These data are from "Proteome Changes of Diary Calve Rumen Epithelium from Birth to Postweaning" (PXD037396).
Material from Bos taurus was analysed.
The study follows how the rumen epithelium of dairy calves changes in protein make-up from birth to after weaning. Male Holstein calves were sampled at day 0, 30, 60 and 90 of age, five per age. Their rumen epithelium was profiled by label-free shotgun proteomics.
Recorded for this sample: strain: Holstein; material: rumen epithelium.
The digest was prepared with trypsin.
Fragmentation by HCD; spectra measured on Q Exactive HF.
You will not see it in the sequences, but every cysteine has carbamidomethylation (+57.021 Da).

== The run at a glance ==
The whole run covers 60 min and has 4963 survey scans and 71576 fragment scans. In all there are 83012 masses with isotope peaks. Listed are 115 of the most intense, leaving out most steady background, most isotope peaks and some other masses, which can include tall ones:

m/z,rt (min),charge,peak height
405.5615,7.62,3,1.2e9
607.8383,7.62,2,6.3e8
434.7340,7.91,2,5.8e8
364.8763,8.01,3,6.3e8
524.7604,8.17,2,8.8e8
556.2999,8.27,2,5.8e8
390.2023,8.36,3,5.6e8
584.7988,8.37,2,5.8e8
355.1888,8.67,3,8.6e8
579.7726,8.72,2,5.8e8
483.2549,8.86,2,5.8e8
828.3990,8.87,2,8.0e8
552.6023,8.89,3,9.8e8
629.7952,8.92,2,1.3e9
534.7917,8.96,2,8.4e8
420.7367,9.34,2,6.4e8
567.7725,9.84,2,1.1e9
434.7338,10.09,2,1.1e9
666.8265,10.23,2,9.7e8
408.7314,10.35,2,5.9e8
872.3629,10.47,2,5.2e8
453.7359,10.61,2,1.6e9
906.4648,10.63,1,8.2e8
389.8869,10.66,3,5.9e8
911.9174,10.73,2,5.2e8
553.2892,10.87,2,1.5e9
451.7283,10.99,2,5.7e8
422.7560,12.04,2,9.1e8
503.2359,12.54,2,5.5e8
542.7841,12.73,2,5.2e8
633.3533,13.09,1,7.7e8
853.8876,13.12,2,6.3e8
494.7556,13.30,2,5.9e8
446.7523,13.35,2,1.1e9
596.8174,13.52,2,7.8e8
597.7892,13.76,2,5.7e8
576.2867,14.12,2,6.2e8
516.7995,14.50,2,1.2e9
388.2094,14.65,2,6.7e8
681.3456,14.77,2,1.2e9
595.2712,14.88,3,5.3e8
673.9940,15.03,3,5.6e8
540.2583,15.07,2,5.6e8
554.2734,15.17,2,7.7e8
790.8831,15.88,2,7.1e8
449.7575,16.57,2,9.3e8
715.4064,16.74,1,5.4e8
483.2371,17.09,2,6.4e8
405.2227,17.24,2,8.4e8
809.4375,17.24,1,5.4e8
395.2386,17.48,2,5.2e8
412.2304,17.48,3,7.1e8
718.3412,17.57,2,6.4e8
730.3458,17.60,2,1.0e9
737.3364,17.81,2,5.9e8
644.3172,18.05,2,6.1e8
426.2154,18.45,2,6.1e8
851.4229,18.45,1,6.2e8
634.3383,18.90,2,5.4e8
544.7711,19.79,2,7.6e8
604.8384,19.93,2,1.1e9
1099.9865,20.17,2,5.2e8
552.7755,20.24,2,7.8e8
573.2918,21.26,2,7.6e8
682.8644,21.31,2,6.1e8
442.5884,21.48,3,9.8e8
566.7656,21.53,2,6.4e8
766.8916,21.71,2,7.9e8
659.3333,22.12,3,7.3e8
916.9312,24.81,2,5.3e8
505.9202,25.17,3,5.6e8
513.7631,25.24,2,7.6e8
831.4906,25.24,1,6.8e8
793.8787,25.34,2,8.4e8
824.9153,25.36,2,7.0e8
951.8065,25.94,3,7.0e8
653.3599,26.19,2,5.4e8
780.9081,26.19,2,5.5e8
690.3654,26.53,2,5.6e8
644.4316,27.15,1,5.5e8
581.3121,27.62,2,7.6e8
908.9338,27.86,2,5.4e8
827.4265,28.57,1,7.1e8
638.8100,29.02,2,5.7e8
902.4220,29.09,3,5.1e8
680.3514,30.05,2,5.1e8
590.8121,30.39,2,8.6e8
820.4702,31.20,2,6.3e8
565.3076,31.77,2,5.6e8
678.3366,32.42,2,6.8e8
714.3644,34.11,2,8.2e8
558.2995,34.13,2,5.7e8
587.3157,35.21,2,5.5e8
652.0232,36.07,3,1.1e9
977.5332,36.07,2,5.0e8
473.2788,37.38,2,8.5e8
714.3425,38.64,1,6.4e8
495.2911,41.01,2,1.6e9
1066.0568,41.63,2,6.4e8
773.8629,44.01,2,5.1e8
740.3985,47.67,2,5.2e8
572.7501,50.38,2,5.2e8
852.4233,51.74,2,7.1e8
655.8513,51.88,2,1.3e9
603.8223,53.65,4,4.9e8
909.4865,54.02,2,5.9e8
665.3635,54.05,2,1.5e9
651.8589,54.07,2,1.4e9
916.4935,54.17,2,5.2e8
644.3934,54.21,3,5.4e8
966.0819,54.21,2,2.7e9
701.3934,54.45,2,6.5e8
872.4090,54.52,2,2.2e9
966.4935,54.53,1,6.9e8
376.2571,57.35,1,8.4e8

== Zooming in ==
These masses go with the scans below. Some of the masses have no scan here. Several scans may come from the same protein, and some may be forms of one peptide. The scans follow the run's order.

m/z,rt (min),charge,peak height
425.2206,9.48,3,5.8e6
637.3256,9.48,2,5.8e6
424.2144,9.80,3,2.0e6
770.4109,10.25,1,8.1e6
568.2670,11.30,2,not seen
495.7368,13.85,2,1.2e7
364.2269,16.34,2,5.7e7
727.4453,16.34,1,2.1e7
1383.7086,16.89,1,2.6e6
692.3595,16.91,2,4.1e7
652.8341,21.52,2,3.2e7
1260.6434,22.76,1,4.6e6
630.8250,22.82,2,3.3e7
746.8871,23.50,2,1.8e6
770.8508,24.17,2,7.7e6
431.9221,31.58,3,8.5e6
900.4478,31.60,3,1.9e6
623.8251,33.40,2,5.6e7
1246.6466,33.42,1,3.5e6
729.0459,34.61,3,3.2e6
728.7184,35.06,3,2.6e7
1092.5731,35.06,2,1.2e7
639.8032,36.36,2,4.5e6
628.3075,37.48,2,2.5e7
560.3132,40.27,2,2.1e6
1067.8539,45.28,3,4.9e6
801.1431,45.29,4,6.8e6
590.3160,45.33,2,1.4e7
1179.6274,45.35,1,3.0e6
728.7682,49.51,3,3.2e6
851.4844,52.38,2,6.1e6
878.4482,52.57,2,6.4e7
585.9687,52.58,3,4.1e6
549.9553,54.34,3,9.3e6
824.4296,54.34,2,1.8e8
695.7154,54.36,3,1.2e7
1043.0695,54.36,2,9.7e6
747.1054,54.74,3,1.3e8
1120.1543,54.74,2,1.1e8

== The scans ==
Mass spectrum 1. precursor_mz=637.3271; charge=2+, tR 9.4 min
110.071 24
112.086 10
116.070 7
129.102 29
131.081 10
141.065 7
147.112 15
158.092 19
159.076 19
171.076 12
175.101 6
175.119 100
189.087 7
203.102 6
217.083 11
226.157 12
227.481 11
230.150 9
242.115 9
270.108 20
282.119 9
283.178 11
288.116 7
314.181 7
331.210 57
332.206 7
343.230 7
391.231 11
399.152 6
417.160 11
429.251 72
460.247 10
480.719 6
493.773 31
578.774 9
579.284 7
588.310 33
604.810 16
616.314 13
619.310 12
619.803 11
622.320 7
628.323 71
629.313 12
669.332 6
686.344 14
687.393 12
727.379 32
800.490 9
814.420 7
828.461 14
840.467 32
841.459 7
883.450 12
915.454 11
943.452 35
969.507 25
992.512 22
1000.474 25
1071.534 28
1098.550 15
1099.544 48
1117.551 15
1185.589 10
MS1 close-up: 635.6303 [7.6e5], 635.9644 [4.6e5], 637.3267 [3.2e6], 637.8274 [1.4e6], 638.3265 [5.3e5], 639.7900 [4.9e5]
Best match: ASEELRQEGVR
Estimated probability: 99%
Next best: none in contention
Protein: Collagen type VI alpha 3 chain (COL6A3, A0AAA9TAB4)
Fragment assignments:
| m/z | ion |
|---|---|
| 112.086 | imm(R-NH3) |
| 131.081 | a2 |
| 141.065 | b2-H2O |
| 158.092 | y1-NH3 |
| 159.076 | b2 |
| 175.119 | y1 |
| 189.087 | int SE-CO |
| 217.083 | int SE |
| 270.108 | b3-H2O |
| 288.116 | b3 |
| 314.181 | y3-NH3 |
| 331.210 | y3 |
| 399.152 | b4-H2O |
| 417.160 | b4 |
| 429.251 | y7^2 |
| 460.247 | y4 |
| 493.773 | y8^2 |
| 588.310 | y5 |
| 628.323 | prec-H2O^2 |
| 669.332 | b6-NH3 |
| 686.344 | b6 |
| 727.379 | y6-NH3 |
| 814.420 | b7 |
| 840.467 | y7-NH3 |
| 915.454 | a8 |
| 943.452 | b8 |
| 969.507 | y8-NH3 |
| 1000.474 | b9 |
| 1098.550 | y9-NH3 |
| 1099.544 | b10 |
| 1185.589 | y10-NH3 |

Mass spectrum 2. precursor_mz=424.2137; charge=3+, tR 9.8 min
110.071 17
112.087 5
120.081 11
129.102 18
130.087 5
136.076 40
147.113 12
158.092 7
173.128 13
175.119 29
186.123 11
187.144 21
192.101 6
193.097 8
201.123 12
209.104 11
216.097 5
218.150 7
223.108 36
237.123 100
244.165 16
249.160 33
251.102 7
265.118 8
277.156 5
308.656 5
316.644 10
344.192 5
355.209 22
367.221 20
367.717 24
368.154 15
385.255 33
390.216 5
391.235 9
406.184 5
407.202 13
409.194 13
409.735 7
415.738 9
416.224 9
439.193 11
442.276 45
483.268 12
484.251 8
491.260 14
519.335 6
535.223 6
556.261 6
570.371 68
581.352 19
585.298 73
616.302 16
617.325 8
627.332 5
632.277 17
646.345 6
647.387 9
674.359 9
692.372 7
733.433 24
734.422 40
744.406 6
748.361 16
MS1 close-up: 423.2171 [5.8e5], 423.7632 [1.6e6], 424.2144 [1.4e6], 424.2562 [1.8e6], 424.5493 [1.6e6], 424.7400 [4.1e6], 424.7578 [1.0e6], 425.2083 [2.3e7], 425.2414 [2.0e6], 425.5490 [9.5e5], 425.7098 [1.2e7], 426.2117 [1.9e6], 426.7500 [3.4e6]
Best match: RN[Deamidated]HFVPEAGSR
Estimated probability: 40%
Next best: none in contention
Protein: Collagen type VI alpha 3 chain (COL6A3, A0AAA9TAB4), if the peptide is right
Fragment assignments:
| m/z | ion |
|---|---|
| 110.071 | imm(H) |
| 112.087 | imm(R-NH3) |
| 120.081 | imm(F) |
| 158.092 | y1-NH3 |
| 175.119 | y1 |
| 308.656 | y6^2 |
| 409.194 | b3 |
| 556.261 | b4 |
| 616.302 | y6 |

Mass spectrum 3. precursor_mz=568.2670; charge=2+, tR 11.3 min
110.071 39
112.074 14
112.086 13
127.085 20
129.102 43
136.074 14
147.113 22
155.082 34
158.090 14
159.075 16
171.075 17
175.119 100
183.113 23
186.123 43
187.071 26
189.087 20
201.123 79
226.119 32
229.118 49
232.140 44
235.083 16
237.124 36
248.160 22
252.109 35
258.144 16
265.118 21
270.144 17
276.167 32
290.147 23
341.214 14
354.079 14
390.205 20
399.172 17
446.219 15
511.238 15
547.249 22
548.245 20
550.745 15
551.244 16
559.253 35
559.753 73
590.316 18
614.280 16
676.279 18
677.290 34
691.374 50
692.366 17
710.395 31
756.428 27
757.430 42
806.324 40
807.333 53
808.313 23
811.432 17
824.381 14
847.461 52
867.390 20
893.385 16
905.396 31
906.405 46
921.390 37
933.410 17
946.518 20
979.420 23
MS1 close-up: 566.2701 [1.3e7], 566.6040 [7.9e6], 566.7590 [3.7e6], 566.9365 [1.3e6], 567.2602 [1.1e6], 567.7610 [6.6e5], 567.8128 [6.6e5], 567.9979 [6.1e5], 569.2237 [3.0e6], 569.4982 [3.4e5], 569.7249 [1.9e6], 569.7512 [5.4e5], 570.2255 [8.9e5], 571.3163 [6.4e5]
Best match: NHFVPEAGSR and a sodium ion in place of a proton (+21.982 Da), position not fixed by the fragments
Estimated probability: 90%
Next best: none in contention
Protein: Collagen type VI alpha 3 chain (COL6A3, A0AAA9TAB4)
Fragment assignments:
| m/z | ion |
|---|---|
| 110.071 | imm(H) |
| 112.086 | imm(R-NH3) |
| 158.090 | y1-NH3 |
| 175.119 | y1 |
| 235.083 | b2-NH3 |
| 252.109 | b2 |
| 390.205 | y4 |
| 399.172 | b3 |
| 511.238 | y9^2 |
| 559.253 | prec-H2O^2 |
| 559.753 | prec-NH3^2 |
| 867.390 | y8-NH3 |

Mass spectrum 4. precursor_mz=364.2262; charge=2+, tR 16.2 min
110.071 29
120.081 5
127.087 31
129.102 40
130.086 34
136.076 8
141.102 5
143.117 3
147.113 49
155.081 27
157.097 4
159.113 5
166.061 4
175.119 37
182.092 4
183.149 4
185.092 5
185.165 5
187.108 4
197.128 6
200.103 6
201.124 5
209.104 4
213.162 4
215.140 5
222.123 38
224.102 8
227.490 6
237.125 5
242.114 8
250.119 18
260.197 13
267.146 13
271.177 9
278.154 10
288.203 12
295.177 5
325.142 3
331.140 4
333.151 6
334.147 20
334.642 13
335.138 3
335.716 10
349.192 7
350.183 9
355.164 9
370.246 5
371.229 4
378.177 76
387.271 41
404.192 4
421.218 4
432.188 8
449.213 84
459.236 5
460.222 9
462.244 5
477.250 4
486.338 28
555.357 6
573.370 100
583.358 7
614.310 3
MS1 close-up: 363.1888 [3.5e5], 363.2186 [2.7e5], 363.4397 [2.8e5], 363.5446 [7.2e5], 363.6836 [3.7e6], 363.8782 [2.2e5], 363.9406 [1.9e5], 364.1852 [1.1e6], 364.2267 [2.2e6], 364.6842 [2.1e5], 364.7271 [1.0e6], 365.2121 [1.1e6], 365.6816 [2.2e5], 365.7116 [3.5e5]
Best match: GPSVVLR
Estimated probability: 99%
Next best: none in contention
Protein: Collagen type VI alpha 3 chain (COL6A3, A0AAA9TAB4)
Fragment assignments:
| m/z | ion |
|---|---|
| 127.087 | a2 |
| 155.081 | b2 |
| 175.119 | y1 |
| 224.102 | b3-H2O |
| 242.114 | b3 |
| 271.177 | y2-NH3 |
| 288.203 | y2 |
| 335.716 | y6^2 |
| 370.246 | y3-NH3 |
| 387.271 | y3 |
| 486.338 | y4 |
| 555.357 | y5-H2O |
| 573.370 | y5 |

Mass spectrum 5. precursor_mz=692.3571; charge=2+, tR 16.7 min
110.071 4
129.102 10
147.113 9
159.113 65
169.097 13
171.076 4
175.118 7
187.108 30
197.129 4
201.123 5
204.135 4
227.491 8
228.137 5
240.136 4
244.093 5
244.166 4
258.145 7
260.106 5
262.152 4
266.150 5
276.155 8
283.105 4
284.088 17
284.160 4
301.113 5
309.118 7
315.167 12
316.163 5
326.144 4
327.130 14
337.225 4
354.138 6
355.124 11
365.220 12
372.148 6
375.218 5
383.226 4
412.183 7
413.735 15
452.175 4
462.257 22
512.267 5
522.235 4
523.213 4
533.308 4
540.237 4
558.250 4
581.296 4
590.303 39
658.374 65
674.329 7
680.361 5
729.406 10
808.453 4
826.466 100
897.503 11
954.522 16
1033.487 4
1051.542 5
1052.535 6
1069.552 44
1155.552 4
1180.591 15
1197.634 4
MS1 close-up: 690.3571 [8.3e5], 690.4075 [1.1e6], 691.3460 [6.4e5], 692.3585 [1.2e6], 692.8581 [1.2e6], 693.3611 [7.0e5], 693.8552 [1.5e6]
Best match: SVQN[Deamidated]GAPAPVSVEK
Estimated probability: 99%
Next best: none in contention
Protein: Collagen type VI alpha 3 chain (COL6A3, A0AAA9TAB4)
Fragment assignments:
| m/z | ion |
|---|---|
| 129.102 | y1-H2O |
| 147.113 | y1 |
| 159.113 | a2 |
| 169.097 | b2-H2O |
| 187.108 | b2 |
| 197.129 | int PV |
| 240.136 | int APA |
| 244.093 | int QN[Deamidated] |
| 258.145 | y2-H2O |
| 266.150 | int PAP |
| 276.155 | y2 |
| 284.160 | int PVS |
| 301.113 | int QN[Deamidated]G |
| 315.167 | b3 |
| 365.220 | int PAPV |
| 372.148 | int QN[Deamidated]GA |
| 375.218 | y3 |
| 383.226 | int PVSV |
| 412.183 | b4-H2O |
| 413.735 | y8^2 |
| 462.257 | y4 |
| 512.267 | int PVSVE |
| 540.237 | b6-H2O |
| 558.250 | b6 |
| 590.303 | y12-H2O^2 |
| 658.374 | y6 |
| 729.406 | y7 |
| 808.453 | y8-H2O |
| 826.466 | y8 |
| 897.503 | y9 |
| 954.522 | y10 |
| 1051.542 | y11-H2O |
| 1052.535 | y11-NH3 |
| 1069.552 | y11 |
| 1180.591 | y12-NH3 |

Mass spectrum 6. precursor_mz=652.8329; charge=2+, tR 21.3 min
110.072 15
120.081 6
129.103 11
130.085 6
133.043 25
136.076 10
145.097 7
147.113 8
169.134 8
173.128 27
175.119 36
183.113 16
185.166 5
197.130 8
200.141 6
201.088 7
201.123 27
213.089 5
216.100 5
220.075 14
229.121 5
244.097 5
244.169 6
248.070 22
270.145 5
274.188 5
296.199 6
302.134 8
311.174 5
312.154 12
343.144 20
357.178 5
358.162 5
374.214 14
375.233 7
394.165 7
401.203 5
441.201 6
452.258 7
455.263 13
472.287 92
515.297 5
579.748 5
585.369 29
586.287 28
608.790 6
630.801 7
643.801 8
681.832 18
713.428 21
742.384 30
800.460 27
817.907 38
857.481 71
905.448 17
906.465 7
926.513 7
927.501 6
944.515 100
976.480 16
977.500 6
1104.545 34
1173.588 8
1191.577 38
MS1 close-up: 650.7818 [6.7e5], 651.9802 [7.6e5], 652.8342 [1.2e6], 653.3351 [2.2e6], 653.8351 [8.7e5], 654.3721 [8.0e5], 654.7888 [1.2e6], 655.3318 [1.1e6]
Best match: ISCSGSQLPTVR
Estimated probability: 99%
Next best: none in contention
Protein: Collagen type VI alpha 3 chain (COL6A3, A0AAA9TAB4)
Fragment assignments:
| m/z | ion |
|---|---|
| 133.043 | imm(C(cam)) |
| 173.128 | a2 |
| 175.119 | y1 |
| 183.113 | b2-H2O |
| 201.123 | b2 |
| 220.075 | int SC-CO |
| 248.070 | int SC |
| 274.188 | y2 |
| 343.144 | b3-H2O |
| 375.233 | y3 |
| 455.263 | y4-NH3 |
| 472.287 | y4 |
| 585.369 | y5 |
| 713.428 | y6 |
| 800.460 | y7 |
| 857.481 | y8 |
| 944.515 | y9 |
| 1104.545 | y10 |
| 1191.577 | y11 |

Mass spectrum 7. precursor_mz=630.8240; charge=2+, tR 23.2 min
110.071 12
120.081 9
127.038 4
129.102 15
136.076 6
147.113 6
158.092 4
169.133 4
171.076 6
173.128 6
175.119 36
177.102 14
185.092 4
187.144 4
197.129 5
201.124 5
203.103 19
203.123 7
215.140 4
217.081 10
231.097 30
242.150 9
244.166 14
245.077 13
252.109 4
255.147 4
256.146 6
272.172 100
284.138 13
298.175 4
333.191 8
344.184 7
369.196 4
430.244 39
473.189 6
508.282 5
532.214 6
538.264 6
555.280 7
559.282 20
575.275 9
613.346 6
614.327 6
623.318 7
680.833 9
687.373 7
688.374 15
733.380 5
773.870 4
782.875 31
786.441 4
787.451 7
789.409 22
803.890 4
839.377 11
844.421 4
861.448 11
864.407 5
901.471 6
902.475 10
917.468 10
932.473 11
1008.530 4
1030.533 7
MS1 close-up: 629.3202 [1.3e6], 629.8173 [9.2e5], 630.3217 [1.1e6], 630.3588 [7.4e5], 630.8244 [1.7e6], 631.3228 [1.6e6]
Best match: TELQTITSDPR
Estimated probability: 99%
Next best: none in contention
Protein: Collagen type VI alpha 3 chain (COL6A3, A0AAA9TAB4)
Fragment assignments:
| m/z | ion |
|---|---|
| 158.092 | y1-NH3 |
| 175.119 | y1 |
| 203.103 | a2 |
| 231.097 | b2 |
| 255.147 | y2-NH3 |
| 272.172 | y2 |
| 344.184 | b3 |
| 555.280 | b5-H2O |
| 575.275 | y5 |
| 789.409 | y7 |
| 917.468 | y8 |

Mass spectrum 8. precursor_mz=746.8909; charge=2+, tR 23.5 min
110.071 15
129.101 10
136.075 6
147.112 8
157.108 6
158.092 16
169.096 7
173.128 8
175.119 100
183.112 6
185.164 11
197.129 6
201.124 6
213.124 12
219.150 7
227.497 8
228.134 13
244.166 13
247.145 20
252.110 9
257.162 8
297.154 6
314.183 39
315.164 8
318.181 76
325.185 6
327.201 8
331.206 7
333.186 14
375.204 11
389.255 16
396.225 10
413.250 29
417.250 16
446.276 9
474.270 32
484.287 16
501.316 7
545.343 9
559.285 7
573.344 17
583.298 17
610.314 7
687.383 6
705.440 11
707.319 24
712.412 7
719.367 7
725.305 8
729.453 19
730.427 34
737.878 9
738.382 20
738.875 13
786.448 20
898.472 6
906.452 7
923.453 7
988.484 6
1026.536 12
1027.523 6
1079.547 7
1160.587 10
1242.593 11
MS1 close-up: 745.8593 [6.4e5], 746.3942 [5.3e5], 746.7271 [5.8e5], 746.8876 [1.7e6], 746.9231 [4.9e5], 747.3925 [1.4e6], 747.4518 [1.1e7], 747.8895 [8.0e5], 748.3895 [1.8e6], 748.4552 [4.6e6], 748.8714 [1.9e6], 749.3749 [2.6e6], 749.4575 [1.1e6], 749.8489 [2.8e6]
Best match: not identified

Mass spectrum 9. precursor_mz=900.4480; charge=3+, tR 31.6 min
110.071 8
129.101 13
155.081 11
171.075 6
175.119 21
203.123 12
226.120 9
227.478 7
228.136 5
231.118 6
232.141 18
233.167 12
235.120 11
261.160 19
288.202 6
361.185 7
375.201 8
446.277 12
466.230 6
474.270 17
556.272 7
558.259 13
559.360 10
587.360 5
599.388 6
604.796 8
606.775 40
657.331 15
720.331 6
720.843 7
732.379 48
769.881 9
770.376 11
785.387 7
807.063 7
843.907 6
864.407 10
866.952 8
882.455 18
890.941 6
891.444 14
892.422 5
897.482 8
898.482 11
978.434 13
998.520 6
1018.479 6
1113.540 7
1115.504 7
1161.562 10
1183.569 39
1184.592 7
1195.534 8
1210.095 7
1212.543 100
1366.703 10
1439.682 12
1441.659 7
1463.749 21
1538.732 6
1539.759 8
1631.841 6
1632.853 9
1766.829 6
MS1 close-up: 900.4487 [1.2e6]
Best match: MVNSFGSSGVTPAPPGVDTPSPSRPEK selected as M+1
Estimated probability: 85%
Next best: none in contention
Protein: Collagen type VI alpha 3 chain (COL6A3, A0AAA9TAB4)
Fragment assignments:
| m/z | ion |
|---|---|
| 129.101 | y1-H2O |
| 203.123 | a2 |
| 231.118 | b2 |
| 732.379 | y14^2 |
| 866.952 | y17^2 |
| 897.482 | y8 |
| 898.482 | y8 isotope |
| 998.520 | y9 |
| 1113.540 | y10 |
| 1366.703 | y13 |
| 1463.749 | y14 |
| 1631.841 | y16 |
| 1632.853 | y16 isotope |

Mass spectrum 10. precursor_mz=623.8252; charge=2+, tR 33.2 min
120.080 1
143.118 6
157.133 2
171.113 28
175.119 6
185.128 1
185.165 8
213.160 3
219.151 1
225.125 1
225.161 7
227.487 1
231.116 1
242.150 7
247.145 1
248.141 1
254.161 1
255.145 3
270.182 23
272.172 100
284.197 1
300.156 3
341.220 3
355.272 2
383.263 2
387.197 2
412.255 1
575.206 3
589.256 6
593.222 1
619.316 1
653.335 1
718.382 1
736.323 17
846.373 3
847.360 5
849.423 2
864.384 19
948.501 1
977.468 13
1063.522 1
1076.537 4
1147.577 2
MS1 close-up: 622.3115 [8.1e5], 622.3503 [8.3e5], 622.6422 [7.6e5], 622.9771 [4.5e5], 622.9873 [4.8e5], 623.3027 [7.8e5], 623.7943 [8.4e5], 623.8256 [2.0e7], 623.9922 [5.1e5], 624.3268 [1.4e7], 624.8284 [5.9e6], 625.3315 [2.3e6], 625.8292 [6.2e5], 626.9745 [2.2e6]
Best match: VAVIQFSDDPR
Estimated probability: 99%
Next best: none in contention
Protein: Collagen type VI alpha 3 chain (COL6A3, A0AAA9TAB4)
Fragment assignments:
| m/z | ion |
|---|---|
| 120.080 | imm(F) |
| 143.118 | a2 |
| 171.113 | b2 |
| 175.119 | y1 |
| 185.165 | int VI-CO |
| 213.160 | int VI |
| 242.150 | int IQ |
| 254.161 | y2-H2O |
| 255.145 | y2-NH3 |
| 270.182 | b3 |
| 272.172 | y2 |
| 284.197 | int AVI |
| 341.220 | int VIQ |
| 355.272 | a4 |
| 383.263 | b4 |
| 387.197 | y3 |
| 412.255 | int AVIQ |
| 589.256 | y5 |
| 736.323 | y6 |
| 846.373 | y7-H2O |
| 847.360 | y7-NH3 |
| 864.384 | y7 |
| 977.468 | y8 |
| 1076.537 | y9 |
| 1147.577 | y10 |

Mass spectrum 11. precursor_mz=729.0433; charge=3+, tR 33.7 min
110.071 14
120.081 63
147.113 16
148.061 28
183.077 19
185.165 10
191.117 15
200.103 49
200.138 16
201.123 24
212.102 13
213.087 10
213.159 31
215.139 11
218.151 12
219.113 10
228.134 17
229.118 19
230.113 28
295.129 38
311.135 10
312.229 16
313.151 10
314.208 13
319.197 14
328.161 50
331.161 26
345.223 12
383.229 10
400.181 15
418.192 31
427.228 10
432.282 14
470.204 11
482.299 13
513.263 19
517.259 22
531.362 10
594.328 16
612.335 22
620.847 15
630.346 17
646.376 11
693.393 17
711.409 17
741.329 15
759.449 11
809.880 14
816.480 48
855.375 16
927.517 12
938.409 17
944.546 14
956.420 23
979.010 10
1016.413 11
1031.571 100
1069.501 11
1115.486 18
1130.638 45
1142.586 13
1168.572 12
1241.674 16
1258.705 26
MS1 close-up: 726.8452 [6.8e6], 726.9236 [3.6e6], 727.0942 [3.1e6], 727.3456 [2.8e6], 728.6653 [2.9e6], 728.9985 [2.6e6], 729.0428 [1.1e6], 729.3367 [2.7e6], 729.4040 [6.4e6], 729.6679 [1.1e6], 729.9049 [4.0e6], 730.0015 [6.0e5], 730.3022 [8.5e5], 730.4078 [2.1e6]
Best match: no peptide assigned

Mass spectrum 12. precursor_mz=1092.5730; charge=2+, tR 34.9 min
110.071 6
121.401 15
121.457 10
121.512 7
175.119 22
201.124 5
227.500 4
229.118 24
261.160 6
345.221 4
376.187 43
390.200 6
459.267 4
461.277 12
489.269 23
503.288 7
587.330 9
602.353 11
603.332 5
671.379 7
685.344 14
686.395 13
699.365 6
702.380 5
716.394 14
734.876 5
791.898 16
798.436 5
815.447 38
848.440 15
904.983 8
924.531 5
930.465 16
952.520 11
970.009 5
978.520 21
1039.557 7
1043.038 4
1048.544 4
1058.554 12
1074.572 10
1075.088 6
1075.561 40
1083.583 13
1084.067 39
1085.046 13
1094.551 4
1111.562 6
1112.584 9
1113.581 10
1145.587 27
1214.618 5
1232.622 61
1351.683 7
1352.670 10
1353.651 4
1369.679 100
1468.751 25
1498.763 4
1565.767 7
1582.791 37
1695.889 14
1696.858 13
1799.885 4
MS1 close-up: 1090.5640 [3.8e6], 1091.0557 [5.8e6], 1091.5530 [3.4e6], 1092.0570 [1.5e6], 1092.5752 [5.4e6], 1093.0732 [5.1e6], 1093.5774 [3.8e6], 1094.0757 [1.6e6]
Best match: VEFLLNVHSSKDEVQNAVR
Estimated probability: 99%
Next best: none in contention
Protein: Collagen type VI alpha 3 chain (COL6A3, A0AAA9TAB4)
Fragment assignments:
| m/z | ion |
|---|---|
| 110.071 | imm(H) |
| 175.119 | y1 |
| 201.124 | a2 |
| 229.118 | b2 |
| 261.160 | int FL |
| 345.221 | y3 |
| 376.187 | b3 |
| 390.200 | int EFL |
| 459.267 | y4 |
| 461.277 | a4 |
| 489.269 | b4 |
| 503.288 | int EFLL |
| 587.330 | y5 |
| 602.353 | b5 |
| 685.344 | y12^2 |
| 686.395 | y6 |
| 699.365 | b6-NH3 |
| 716.394 | b6 |
| 734.876 | y13^2 |
| 791.898 | y14^2 |
| 798.436 | b7-NH3 |
| 848.440 | y15^2 |
| 904.983 | y16^2 |
| 924.531 | a8 |
| 930.465 | y8 |
| 952.520 | b8 |
| 970.009 | y17-NH3^2 |
| 978.520 | y17^2 |
| 1039.557 | b9 |
| 1043.038 | y18^2 |
| 1058.554 | y9 |
| 1084.067 | prec-NH3^2 |
| 1145.587 | y10 |
| 1214.618 | y11-H2O |
| 1232.622 | y11 |
| 1352.670 | b12-NH3 |
| 1369.679 | y12 |
| 1468.751 | y13 |
| 1498.763 | b13 |
| 1565.767 | y14-NH3 |
| 1582.791 | y14 |
| 1695.889 | y15 |

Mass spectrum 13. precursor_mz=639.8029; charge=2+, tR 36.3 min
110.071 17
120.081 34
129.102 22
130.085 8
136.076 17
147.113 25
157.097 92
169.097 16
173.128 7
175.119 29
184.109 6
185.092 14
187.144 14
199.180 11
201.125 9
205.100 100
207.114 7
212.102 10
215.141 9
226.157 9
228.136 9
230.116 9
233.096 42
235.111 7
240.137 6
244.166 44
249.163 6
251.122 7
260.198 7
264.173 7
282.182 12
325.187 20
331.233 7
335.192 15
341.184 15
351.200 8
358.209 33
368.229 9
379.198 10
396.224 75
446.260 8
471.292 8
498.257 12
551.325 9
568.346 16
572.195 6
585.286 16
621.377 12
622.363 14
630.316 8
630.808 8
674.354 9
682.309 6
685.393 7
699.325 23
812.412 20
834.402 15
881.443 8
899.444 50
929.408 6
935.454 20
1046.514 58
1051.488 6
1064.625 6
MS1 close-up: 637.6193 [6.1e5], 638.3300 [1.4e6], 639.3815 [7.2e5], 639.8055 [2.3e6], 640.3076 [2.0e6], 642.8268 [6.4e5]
Best match: TMFSLNSYSTK
Estimated probability: 99%
Next best: none in contention
Protein: Collagen type VI alpha 3 chain (COL6A3, A0AAA9TAB4)
Fragment assignments:
| m/z | ion |
|---|---|
| 120.081 | imm(F) |
| 129.102 | y1-H2O |
| 130.085 | y1-NH3 |
| 136.076 | imm(Y) |
| 147.113 | y1 |
| 205.100 | a2 |
| 233.096 | b2 |
| 335.192 | y3 |
| 498.257 | y4 |
| 585.286 | y5 |
| 682.309 | y6-NH3 |
| 699.325 | y6 |
| 812.412 | y7 |
| 881.443 | y8-H2O |
| 899.444 | y8 |
| 1046.514 | y9 |

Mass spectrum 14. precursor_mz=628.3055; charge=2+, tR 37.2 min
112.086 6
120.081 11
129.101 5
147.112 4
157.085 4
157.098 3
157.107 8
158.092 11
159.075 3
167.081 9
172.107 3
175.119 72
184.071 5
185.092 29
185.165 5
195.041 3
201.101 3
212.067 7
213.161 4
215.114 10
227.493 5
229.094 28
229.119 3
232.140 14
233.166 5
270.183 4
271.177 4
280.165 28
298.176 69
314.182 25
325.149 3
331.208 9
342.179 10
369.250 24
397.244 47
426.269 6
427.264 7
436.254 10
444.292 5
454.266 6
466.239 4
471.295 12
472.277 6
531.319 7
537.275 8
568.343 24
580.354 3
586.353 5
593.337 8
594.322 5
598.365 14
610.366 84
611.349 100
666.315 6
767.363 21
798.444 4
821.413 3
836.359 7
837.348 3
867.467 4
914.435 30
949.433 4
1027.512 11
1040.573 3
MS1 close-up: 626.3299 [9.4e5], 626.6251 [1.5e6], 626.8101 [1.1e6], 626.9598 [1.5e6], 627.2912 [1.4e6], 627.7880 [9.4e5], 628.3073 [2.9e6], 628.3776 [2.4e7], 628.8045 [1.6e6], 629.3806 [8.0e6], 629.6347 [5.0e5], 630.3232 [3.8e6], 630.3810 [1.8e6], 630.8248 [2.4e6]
Best match: NNLFTEAAGYR
Estimated probability: 99%
Next best: none in contention
Protein: Collagen type VI alpha 3 chain (COL6A3, A0AAA9TAB4)
Fragment assignments:
| m/z | ion |
|---|---|
| 112.086 | imm(R-NH3) |
| 120.081 | imm(F) |
| 157.107 | y1-H2O |
| 158.092 | y1-NH3 |
| 175.119 | y1 |
| 201.101 | a2 |
| 212.067 | b2-NH3 |
| 229.094 | b2 |
| 314.182 | a3 |
| 325.149 | b3-NH3 |
| 342.179 | b3 |
| 466.239 | y4 |
| 537.275 | y5 |
| 666.315 | y6 |
| 767.363 | y7 |
| 914.435 | y8 |
| 1027.512 | y9 |

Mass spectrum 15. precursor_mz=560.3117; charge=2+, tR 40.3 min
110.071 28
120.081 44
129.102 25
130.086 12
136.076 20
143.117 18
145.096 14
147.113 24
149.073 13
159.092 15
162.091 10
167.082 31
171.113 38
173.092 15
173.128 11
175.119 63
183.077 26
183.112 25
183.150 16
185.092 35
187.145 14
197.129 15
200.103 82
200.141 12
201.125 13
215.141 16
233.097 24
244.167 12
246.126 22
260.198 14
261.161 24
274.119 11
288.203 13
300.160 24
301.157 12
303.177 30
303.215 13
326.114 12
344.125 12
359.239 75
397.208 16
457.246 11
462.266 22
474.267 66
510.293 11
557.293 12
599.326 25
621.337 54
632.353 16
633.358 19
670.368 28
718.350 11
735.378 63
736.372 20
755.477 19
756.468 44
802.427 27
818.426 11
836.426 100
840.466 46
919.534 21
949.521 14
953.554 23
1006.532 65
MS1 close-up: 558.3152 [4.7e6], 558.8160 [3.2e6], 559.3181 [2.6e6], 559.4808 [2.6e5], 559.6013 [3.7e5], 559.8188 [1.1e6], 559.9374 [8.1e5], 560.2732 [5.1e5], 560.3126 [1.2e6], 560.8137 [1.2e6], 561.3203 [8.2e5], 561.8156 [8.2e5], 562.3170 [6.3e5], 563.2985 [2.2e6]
Best match: LGLTNFN[Deamidated]AIR
Estimated probability: 99%
Next best: none in contention
Protein: Collagen type VI alpha 3 chain (COL6A3, A0AAA9TAB4)
Fragment assignments:
| m/z | ion |
|---|---|
| 120.081 | imm(F) |
| 143.117 | a2 |
| 171.113 | b2 |
| 175.119 | y1 |
| 288.203 | y2 |
| 359.239 | y3 |
| 474.267 | y4 |
| 621.337 | y5 |
| 718.350 | y6-NH3 |
| 735.378 | y6 |
| 836.426 | y7 |
| 1006.532 | y9 |

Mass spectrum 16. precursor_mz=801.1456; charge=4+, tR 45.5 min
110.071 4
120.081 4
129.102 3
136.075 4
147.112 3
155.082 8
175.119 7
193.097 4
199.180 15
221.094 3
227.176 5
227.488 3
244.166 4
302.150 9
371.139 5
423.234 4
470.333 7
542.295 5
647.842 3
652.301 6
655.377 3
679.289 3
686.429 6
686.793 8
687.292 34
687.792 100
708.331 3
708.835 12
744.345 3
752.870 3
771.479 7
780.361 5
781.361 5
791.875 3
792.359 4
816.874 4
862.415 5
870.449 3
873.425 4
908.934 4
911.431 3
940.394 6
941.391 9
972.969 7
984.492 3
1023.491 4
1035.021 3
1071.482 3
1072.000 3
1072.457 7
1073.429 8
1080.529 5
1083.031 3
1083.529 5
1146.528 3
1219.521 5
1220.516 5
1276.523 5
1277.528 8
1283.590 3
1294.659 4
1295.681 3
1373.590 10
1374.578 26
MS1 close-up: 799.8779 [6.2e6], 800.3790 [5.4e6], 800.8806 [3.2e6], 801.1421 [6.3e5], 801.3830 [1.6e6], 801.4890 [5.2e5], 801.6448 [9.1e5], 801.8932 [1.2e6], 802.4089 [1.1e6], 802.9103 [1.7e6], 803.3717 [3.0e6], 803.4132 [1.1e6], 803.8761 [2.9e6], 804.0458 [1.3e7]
Best match: QMQLQGGSVLNTGAALSYVHANHFTEAGGSR
Estimated probability: 90%
Next best: none in contention
Protein: Collagen type VI alpha 3 chain (COL6A3, A0AAA9TAB4)
Fragment assignments:
| m/z | ion |
|---|---|
| 110.071 | imm(H) |
| 120.081 | imm(F) |
| 136.075 | imm(Y) |
| 175.119 | y1 |
| 302.150 | y3-NH3 |
| 371.139 | b3-NH3 |
| 816.874 | y15^2 |
| 873.425 | y16^2 |
| 908.934 | y17^2 |
| 911.431 | b9-H2O |
| 972.969 | y19^2 |
| 1023.491 | y20^2 |
| 1072.000 | y21-NH3^2 |
| 1080.529 | y21^2 |
| 1146.528 | y11 |
| 1283.590 | y12 |
Looks chimeric with: IIPGFMCQGGDFTR, charge 2, m/z 799.88; its peaks: b2 227.176, y3 423.234, y6 652.301, y7 780.361, y8 940.394

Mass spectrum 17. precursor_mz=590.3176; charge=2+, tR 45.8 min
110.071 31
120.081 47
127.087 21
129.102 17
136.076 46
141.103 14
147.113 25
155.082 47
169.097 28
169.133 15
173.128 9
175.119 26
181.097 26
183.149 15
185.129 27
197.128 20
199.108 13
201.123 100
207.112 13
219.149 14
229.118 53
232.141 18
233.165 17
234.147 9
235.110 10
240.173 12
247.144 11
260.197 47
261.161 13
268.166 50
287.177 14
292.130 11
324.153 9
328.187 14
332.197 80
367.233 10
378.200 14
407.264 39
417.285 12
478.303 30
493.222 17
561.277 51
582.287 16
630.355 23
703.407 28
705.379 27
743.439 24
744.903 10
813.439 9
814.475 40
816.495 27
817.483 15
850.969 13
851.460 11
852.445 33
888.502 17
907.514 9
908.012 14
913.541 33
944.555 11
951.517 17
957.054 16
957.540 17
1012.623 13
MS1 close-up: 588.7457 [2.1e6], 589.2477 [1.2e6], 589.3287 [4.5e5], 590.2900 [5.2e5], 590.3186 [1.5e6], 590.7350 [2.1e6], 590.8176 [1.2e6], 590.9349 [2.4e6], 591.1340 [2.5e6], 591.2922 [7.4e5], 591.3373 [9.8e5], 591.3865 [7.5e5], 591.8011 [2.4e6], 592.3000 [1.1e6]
Best match: DIVFLVDGSSK
Estimated probability: 99%
Next best: none in contention
Protein: Collagen type VI alpha 3 chain (COL6A3, A0AAA9TAB4)
Fragment assignments:
| m/z | ion |
|---|---|
| 120.081 | imm(F) |
| 129.102 | y1-H2O |
| 147.113 | y1 |
| 201.123 | a2 |
| 229.118 | b2 |
| 234.147 | y2 |
| 328.187 | b3 |
| 378.200 | y4 |
| 493.222 | y5 |
| 705.379 | y7 |
| 852.445 | y8 |
| 951.517 | y9 |
Looks chimeric with: APVVAIAVLDGR, charge 2, m/z 590.86; its peaks: b2 169.097, y1 175.119, y2 232.141, b3 268.166, b4 367.233, y6 630.355, y7 743.439, y8 814.475, y9 913.541, y10 1012.623

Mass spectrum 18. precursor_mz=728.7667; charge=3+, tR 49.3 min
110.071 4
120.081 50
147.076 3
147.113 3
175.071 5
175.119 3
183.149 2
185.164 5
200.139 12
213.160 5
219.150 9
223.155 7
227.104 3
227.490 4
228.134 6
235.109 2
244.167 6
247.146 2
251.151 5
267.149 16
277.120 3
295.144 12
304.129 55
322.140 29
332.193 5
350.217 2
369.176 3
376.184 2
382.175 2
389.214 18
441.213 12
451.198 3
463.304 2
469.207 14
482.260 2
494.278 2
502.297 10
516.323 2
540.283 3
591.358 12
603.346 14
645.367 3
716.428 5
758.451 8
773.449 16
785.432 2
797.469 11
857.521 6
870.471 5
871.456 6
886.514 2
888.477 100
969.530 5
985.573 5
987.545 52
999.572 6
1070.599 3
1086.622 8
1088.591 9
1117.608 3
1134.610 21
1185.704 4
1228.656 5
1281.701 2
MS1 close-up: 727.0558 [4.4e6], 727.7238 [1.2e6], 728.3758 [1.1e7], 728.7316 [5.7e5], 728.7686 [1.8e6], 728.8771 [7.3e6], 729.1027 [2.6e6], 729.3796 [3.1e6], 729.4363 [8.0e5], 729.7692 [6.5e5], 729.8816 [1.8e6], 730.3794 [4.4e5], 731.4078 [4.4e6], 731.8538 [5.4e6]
Best match: HIVLQPPTIVTQVIEVNKR
Estimated probability: 90%
Next best: none in contention
Protein: Collagen type VI alpha 3 chain (COL6A3, A0AAA9TAB4)
Fragment assignments:
| m/z | ion |
|---|---|
| 110.071 | imm(H) |
| 175.119 | y1 |
| 223.155 | a2 |
| 251.151 | b2 |
| 350.217 | b3 |
| 463.304 | b4 |
| 516.323 | y4 |
| 591.358 | b5 |
| 645.367 | y5 |
| 758.451 | y6 |
| 797.469 | y14^2 |
| 857.521 | y7 |
| 886.514 | b8 |
| 985.573 | y8 |
| 1086.622 | y9 |
| 1185.704 | y10 |
Looks chimeric with: SSFFVNGLTLGGQK, charge 2, m/z 727.89; its peaks: y1 147.113, b2 175.071, b3 322.140, y3 332.193, y4 389.214, b4 469.207, y5 502.297, y6 603.346, y7 716.428, y8 773.449

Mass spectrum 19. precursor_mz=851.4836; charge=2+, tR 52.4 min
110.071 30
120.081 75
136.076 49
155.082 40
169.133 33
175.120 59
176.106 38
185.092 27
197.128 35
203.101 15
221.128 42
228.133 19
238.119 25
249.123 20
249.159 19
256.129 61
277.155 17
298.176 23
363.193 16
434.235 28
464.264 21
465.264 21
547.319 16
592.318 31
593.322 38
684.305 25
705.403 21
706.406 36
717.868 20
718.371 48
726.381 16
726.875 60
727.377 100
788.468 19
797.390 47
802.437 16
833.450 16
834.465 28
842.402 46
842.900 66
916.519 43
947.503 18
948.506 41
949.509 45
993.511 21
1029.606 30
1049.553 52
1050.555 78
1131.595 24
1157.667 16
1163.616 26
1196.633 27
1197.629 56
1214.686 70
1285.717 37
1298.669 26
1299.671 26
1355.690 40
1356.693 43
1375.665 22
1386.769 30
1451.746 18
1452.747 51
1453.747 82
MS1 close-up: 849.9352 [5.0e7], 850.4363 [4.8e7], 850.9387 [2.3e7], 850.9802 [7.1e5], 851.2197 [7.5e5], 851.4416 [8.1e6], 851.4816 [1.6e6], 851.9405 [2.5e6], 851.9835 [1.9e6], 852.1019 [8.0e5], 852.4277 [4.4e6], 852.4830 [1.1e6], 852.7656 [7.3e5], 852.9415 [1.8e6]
Best match: TTLTAGQIQQLLASTR
Estimated probability: 99%
Next best: none in contention
Protein: Collagen type VI alpha 3 chain (COL6A3, A0AAA9TAB4)
Fragment assignments:
| m/z | ion |
|---|---|
| 175.120 | y1 |
| 185.092 | b2-H2O |
| 203.101 | b2 |
| 298.176 | b3-H2O |
| 363.193 | y3 |
| 434.235 | y4 |
| 547.319 | y5 |
| 788.468 | y7 |
| 916.519 | y8 |
| 1029.606 | y9 |
| 1157.667 | y10 |
| 1214.686 | y11 |
| 1285.717 | y12 |
| 1386.769 | y13 |

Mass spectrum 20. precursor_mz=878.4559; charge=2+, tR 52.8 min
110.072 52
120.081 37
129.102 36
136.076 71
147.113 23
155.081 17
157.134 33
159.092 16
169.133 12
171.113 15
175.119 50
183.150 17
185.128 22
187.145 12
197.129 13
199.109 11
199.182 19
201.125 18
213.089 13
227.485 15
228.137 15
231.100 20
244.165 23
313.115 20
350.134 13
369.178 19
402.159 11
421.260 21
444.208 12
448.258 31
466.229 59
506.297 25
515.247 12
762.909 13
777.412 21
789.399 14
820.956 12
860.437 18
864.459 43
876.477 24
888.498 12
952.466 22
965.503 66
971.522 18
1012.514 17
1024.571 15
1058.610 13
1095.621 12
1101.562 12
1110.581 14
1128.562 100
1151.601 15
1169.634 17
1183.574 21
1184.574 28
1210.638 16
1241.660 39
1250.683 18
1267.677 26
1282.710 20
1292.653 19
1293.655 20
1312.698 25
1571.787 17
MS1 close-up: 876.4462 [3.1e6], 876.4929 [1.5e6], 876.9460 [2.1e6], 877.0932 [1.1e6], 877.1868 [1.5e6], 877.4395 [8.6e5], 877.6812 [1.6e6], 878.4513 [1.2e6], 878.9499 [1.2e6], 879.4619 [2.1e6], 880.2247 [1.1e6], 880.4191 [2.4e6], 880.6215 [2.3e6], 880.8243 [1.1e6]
Best match: ALDGSALYTGSALDFVR
Estimated probability: 90%
Next best: none in contention
Protein: Collagen type VI alpha 3 chain (COL6A3, A0AAA9TAB4)
Fragment assignments:
| m/z | ion |
|---|---|
| 120.081 | imm(F) |
| 136.076 | imm(Y) |
| 157.134 | a2 |
| 175.119 | y1 |
| 185.128 | b2 |
| 421.260 | y3 |
| 444.208 | b5 |
| 515.247 | b6 |
| 864.459 | y8 |
| 965.503 | y9 |
| 1128.562 | y10 |
| 1241.660 | y11 |
| 1312.698 | y12 |
| 1571.787 | y15 |

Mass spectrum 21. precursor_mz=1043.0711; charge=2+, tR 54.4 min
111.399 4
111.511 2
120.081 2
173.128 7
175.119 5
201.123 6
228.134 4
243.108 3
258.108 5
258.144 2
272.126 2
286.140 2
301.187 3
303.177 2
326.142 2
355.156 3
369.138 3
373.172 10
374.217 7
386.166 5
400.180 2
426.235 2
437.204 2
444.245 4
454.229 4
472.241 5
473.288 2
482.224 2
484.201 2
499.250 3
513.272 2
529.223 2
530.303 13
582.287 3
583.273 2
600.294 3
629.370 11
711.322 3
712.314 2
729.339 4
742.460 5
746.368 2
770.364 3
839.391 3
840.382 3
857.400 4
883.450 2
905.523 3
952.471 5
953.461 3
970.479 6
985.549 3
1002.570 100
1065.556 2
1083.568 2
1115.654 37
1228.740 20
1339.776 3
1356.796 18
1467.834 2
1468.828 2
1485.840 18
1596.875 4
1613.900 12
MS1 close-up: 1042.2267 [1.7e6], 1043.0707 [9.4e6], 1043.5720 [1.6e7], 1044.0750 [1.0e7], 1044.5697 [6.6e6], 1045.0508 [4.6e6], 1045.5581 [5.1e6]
Best match: SLGDVQEQLLPYIVGVAQR
Estimated probability: 99%
Next best: none in contention
Protein: Collagen type VI alpha 3 chain (COL6A3, A0AAA9TAB4)
Fragment assignments:
| m/z | ion |
|---|---|
| 173.128 | a2 |
| 175.119 | y1 |
| 201.123 | b2 |
| 228.134 | int VQ |
| 258.108 | int QE |
| 258.144 | b3 |
| 272.126 | int GDV |
| 286.140 | int LGD |
| 303.177 | y2 |
| 355.156 | b4-H2O |
| 373.172 | b4 |
| 374.217 | y3 |
| 386.166 | int QEQ |
| 400.180 | int GDVQ |
| 444.245 | a5 |
| 454.229 | b5-H2O |
| 472.241 | b5 |
| 473.288 | y4 |
| 499.250 | int QEQL |
| 513.272 | y5-NH3 |
| 530.303 | y5 |
| 582.287 | b6-H2O |
| 583.273 | b6-NH3 |
| 600.294 | b6 |
| 629.370 | y6 |
| 711.322 | b7-H2O |
| 712.314 | b7-NH3 |
| 729.339 | b7 |
| 742.460 | y7 |
| 839.391 | b8-H2O |
| 840.382 | b8-NH3 |
| 857.400 | b8 |
| 905.523 | y8 |
| 952.471 | b9-H2O |
| 953.461 | b9-NH3 |
| 970.479 | b9 |
| 985.549 | y9-NH3 |
| 1002.570 | y9 |
| 1065.556 | b10-H2O |
| 1083.568 | b10 |
| 1115.654 | y10 |
| 1228.740 | y11 |
| 1339.776 | y12-NH3 |
| 1356.796 | y12 |
| 1467.834 | y13-H2O |
| 1468.828 | y13-NH3 |
| 1485.840 | y13 |
| 1596.875 | y14-NH3 |
| 1613.900 | y14 |

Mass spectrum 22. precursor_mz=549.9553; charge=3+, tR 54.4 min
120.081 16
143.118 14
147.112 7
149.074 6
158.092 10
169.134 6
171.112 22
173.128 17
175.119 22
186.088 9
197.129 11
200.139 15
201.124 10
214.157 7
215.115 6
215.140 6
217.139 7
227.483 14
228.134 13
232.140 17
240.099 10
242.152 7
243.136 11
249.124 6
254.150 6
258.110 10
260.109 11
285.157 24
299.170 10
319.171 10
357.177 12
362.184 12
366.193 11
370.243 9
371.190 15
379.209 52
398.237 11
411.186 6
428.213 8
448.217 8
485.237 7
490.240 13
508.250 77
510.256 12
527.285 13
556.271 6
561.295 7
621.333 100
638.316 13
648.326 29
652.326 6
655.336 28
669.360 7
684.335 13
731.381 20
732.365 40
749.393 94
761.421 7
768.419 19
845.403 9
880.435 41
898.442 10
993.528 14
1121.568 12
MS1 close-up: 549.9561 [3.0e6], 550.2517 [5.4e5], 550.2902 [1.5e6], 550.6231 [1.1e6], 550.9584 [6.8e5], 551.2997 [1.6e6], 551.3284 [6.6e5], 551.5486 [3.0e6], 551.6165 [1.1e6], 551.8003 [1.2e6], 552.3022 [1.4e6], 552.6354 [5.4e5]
Best match: VANLEQLMQLEFGR
Estimated probability: 99%
Next best: none in contention
Protein: Collagen type VI alpha 3 chain (COL6A3, A0AAA9TAB4)
Fragment assignments:
| m/z | ion |
|---|---|
| 120.081 | imm(F) |
| 143.118 | a2 |
| 158.092 | y1-NH3 |
| 171.112 | b2 |
| 175.119 | y1 |
| 186.088 | int AN |
| 200.139 | int NL-CO |
| 214.157 | int QL-CO |
| 215.115 | y2-NH3 |
| 215.140 | int LE-CO |
| 228.134 | int NL |
| 232.140 | y2 |
| 240.099 | int EQ-H2O |
| 242.152 | int QL |
| 243.136 | int LE |
| 258.110 | int EQ |
| 285.157 | b3 |
| 299.170 | int ANL |
| 357.177 | int NLE |
| 362.184 | y3-NH3 |
| 366.193 | y6-H2O^2 |
| 370.243 | a4 |
| 371.190 | int LEQ |
| 379.209 | y3 |
| 398.237 | b4 |
| 428.213 | int ANLE |
| 485.237 | int NLEQ |
| 490.240 | y4-H2O |
| 508.250 | y4 |
| 510.256 | b5-NH3 |
| 527.285 | b5 |
| 561.295 | y9^2 |
| 621.333 | y5 |
| 638.316 | b6-NH3 |
| 655.336 | b6 |
| 731.381 | y6-H2O |
| 732.365 | y6-NH3 |
| 749.393 | y6 |
| 768.419 | b7 |
| 880.435 | y7 |
| 993.528 | y8 |
| 1121.568 | y9 |

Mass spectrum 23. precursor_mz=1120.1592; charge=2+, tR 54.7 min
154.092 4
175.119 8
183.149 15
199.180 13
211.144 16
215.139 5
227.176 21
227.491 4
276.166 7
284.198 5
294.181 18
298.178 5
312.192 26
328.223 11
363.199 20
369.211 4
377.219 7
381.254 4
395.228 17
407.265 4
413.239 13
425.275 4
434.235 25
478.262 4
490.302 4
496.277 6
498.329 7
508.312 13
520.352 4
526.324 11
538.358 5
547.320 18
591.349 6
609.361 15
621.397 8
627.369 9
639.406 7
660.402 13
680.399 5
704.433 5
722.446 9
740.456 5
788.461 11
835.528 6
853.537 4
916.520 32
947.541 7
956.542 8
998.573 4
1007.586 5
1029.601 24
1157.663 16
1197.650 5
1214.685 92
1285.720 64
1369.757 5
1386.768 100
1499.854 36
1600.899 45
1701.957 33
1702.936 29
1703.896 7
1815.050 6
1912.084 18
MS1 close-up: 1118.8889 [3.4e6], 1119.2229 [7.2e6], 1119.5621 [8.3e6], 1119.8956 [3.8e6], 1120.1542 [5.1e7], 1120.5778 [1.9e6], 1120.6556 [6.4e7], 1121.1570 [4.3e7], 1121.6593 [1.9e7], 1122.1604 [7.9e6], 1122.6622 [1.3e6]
Compared with scan 19, the neutral mass is about 537.35 Da heavier. The peaks in common include scan 19's y5, y7, y8, y9, y10, y11, y12 and y13. Moved by the same mass: that scan's b2 to 740.456 (b7 here).
Best match: LLTPLTTLTAGQIQQLLASTR
Estimated probability: 99%
Next best: none in contention
Protein: Collagen type VI alpha 3 chain (COL6A3, A0AAA9TAB4)
Fragment assignments:
| m/z | ion |
|---|---|
| 175.119 | y1 |
| 183.149 | int PL-CO |
| 199.180 | a2 |
| 211.144 | int PL |
| 215.139 | int LT |
| 227.176 | b2 |
| 276.166 | y2 |
| 294.181 | int LTP-H2O |
| 312.192 | int LTP |
| 328.223 | b3 |
| 363.199 | y3 |
| 407.265 | b4-H2O |
| 413.239 | int TPLT |
| 425.275 | b4 |
| 434.235 | y4 |
| 520.352 | b5-H2O |
| 526.324 | int PLTTL |
| 538.358 | b5 |
| 547.320 | y5 |
| 621.397 | b6-H2O |
| 627.369 | int PLTTLT |
| 639.406 | b6 |
| 660.402 | y6 |
| 722.446 | b7-H2O |
| 740.456 | b7 |
| 788.461 | y7 |
| 835.528 | b8-H2O |
| 853.537 | b8 |
| 916.520 | y8 |
| 947.541 | y18-H2O^2 |
| 956.542 | y18^2 |
| 1029.601 | y9 |
| 1157.663 | y10 |
| 1197.650 | y11-NH3 |
| 1214.685 | y11 |
| 1285.720 | y12 |
| 1386.768 | y13 |
| 1499.854 | y14 |
| 1600.899 | y15 |
| 1701.957 | y16 |
| 1912.084 | y18 |

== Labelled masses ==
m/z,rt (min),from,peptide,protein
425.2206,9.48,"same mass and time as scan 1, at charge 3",ASEELRQEGVR,COL6A3
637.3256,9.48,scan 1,ASEELRQEGVR,COL6A3
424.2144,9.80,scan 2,RN[Deamidated]HFVPEAGSR (only a guess),"COL6A3, if the peptide is right"
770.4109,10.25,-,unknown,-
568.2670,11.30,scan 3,"NHFVPEAGSR, carrying a sodium ion in place of a proton (+21.982 Da) at an undetermined site",COL6A3
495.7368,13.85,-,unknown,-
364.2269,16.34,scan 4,GPSVVLR,COL6A3
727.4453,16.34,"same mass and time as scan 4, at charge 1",GPSVVLR,COL6A3
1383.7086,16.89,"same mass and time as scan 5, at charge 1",SVQN[Deamidated]GAPAPVSVEK,COL6A3
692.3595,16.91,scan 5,SVQN[Deamidated]GAPAPVSVEK,COL6A3
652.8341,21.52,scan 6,ISCSGSQLPTVR,COL6A3
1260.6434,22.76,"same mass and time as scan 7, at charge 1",TELQTITSDPR,COL6A3
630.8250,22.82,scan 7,TELQTITSDPR,COL6A3
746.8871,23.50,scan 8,unknown,-
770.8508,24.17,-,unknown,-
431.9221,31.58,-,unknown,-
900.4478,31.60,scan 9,MVNSFGSSGVTPAPPGVDTPSPSRPEK selected as M+1,COL6A3
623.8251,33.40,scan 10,VAVIQFSDDPR,COL6A3
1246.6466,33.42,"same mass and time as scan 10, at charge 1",VAVIQFSDDPR,COL6A3
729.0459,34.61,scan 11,unknown,-
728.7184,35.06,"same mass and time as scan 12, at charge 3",VEFLLNVHSSKDEVQNAVR,COL6A3
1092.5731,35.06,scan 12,VEFLLNVHSSKDEVQNAVR,COL6A3
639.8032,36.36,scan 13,TMFSLNSYSTK,COL6A3
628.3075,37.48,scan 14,NNLFTEAAGYR,COL6A3
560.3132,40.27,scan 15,LGLTNFN[Deamidated]AIR,COL6A3
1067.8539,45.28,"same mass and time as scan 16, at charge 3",QMQLQGGSVLNTGAALSYVHANHFTEAGGSR,COL6A3
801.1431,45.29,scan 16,QMQLQGGSVLNTGAALSYVHANHFTEAGGSR,COL6A3
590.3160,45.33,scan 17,DIVFLVDGSSK,COL6A3
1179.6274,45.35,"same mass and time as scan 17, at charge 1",DIVFLVDGSSK,COL6A3
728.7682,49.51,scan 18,HIVLQPPTIVTQVIEVNKR,COL6A3
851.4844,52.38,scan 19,TTLTAGQIQQLLASTR,COL6A3
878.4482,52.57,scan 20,ALDGSALYTGSALDFVR,COL6A3
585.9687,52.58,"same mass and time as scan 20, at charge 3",ALDGSALYTGSALDFVR,COL6A3
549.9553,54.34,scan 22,VANLEQLMQLEFGR,COL6A3
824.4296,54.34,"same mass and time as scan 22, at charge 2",VANLEQLMQLEFGR,COL6A3
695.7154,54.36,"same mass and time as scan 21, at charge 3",SLGDVQEQLLPYIVGVAQR,COL6A3
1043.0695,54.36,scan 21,SLGDVQEQLLPYIVGVAQR,COL6A3
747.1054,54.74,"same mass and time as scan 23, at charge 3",LLTPLTTLTAGQIQQLLASTR,COL6A3
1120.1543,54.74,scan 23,LLTPLTTLTAGQIQQLLASTR,COL6A3

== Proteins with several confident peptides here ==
- Scans 1, 3, 4, 5, 6, 7, 9, 10, 12, 13, 14, 15, 16, 17, 18, 19, 20, 21, 22 and 23: 20 peptides of Collagen type VI alpha 3 chain (COL6A3, A0AAA9TAB4). These scans cover residues 121-131, 236-294, 346-373, 537-567, 844-857, 979-985, 1100-1129, 1233-1253, 1410-1420, 1438-1464, 1558-1567, 1704-1715, 1794-1804 and 1814-1827 of its 3061 residues. Scan 2 may belong here too.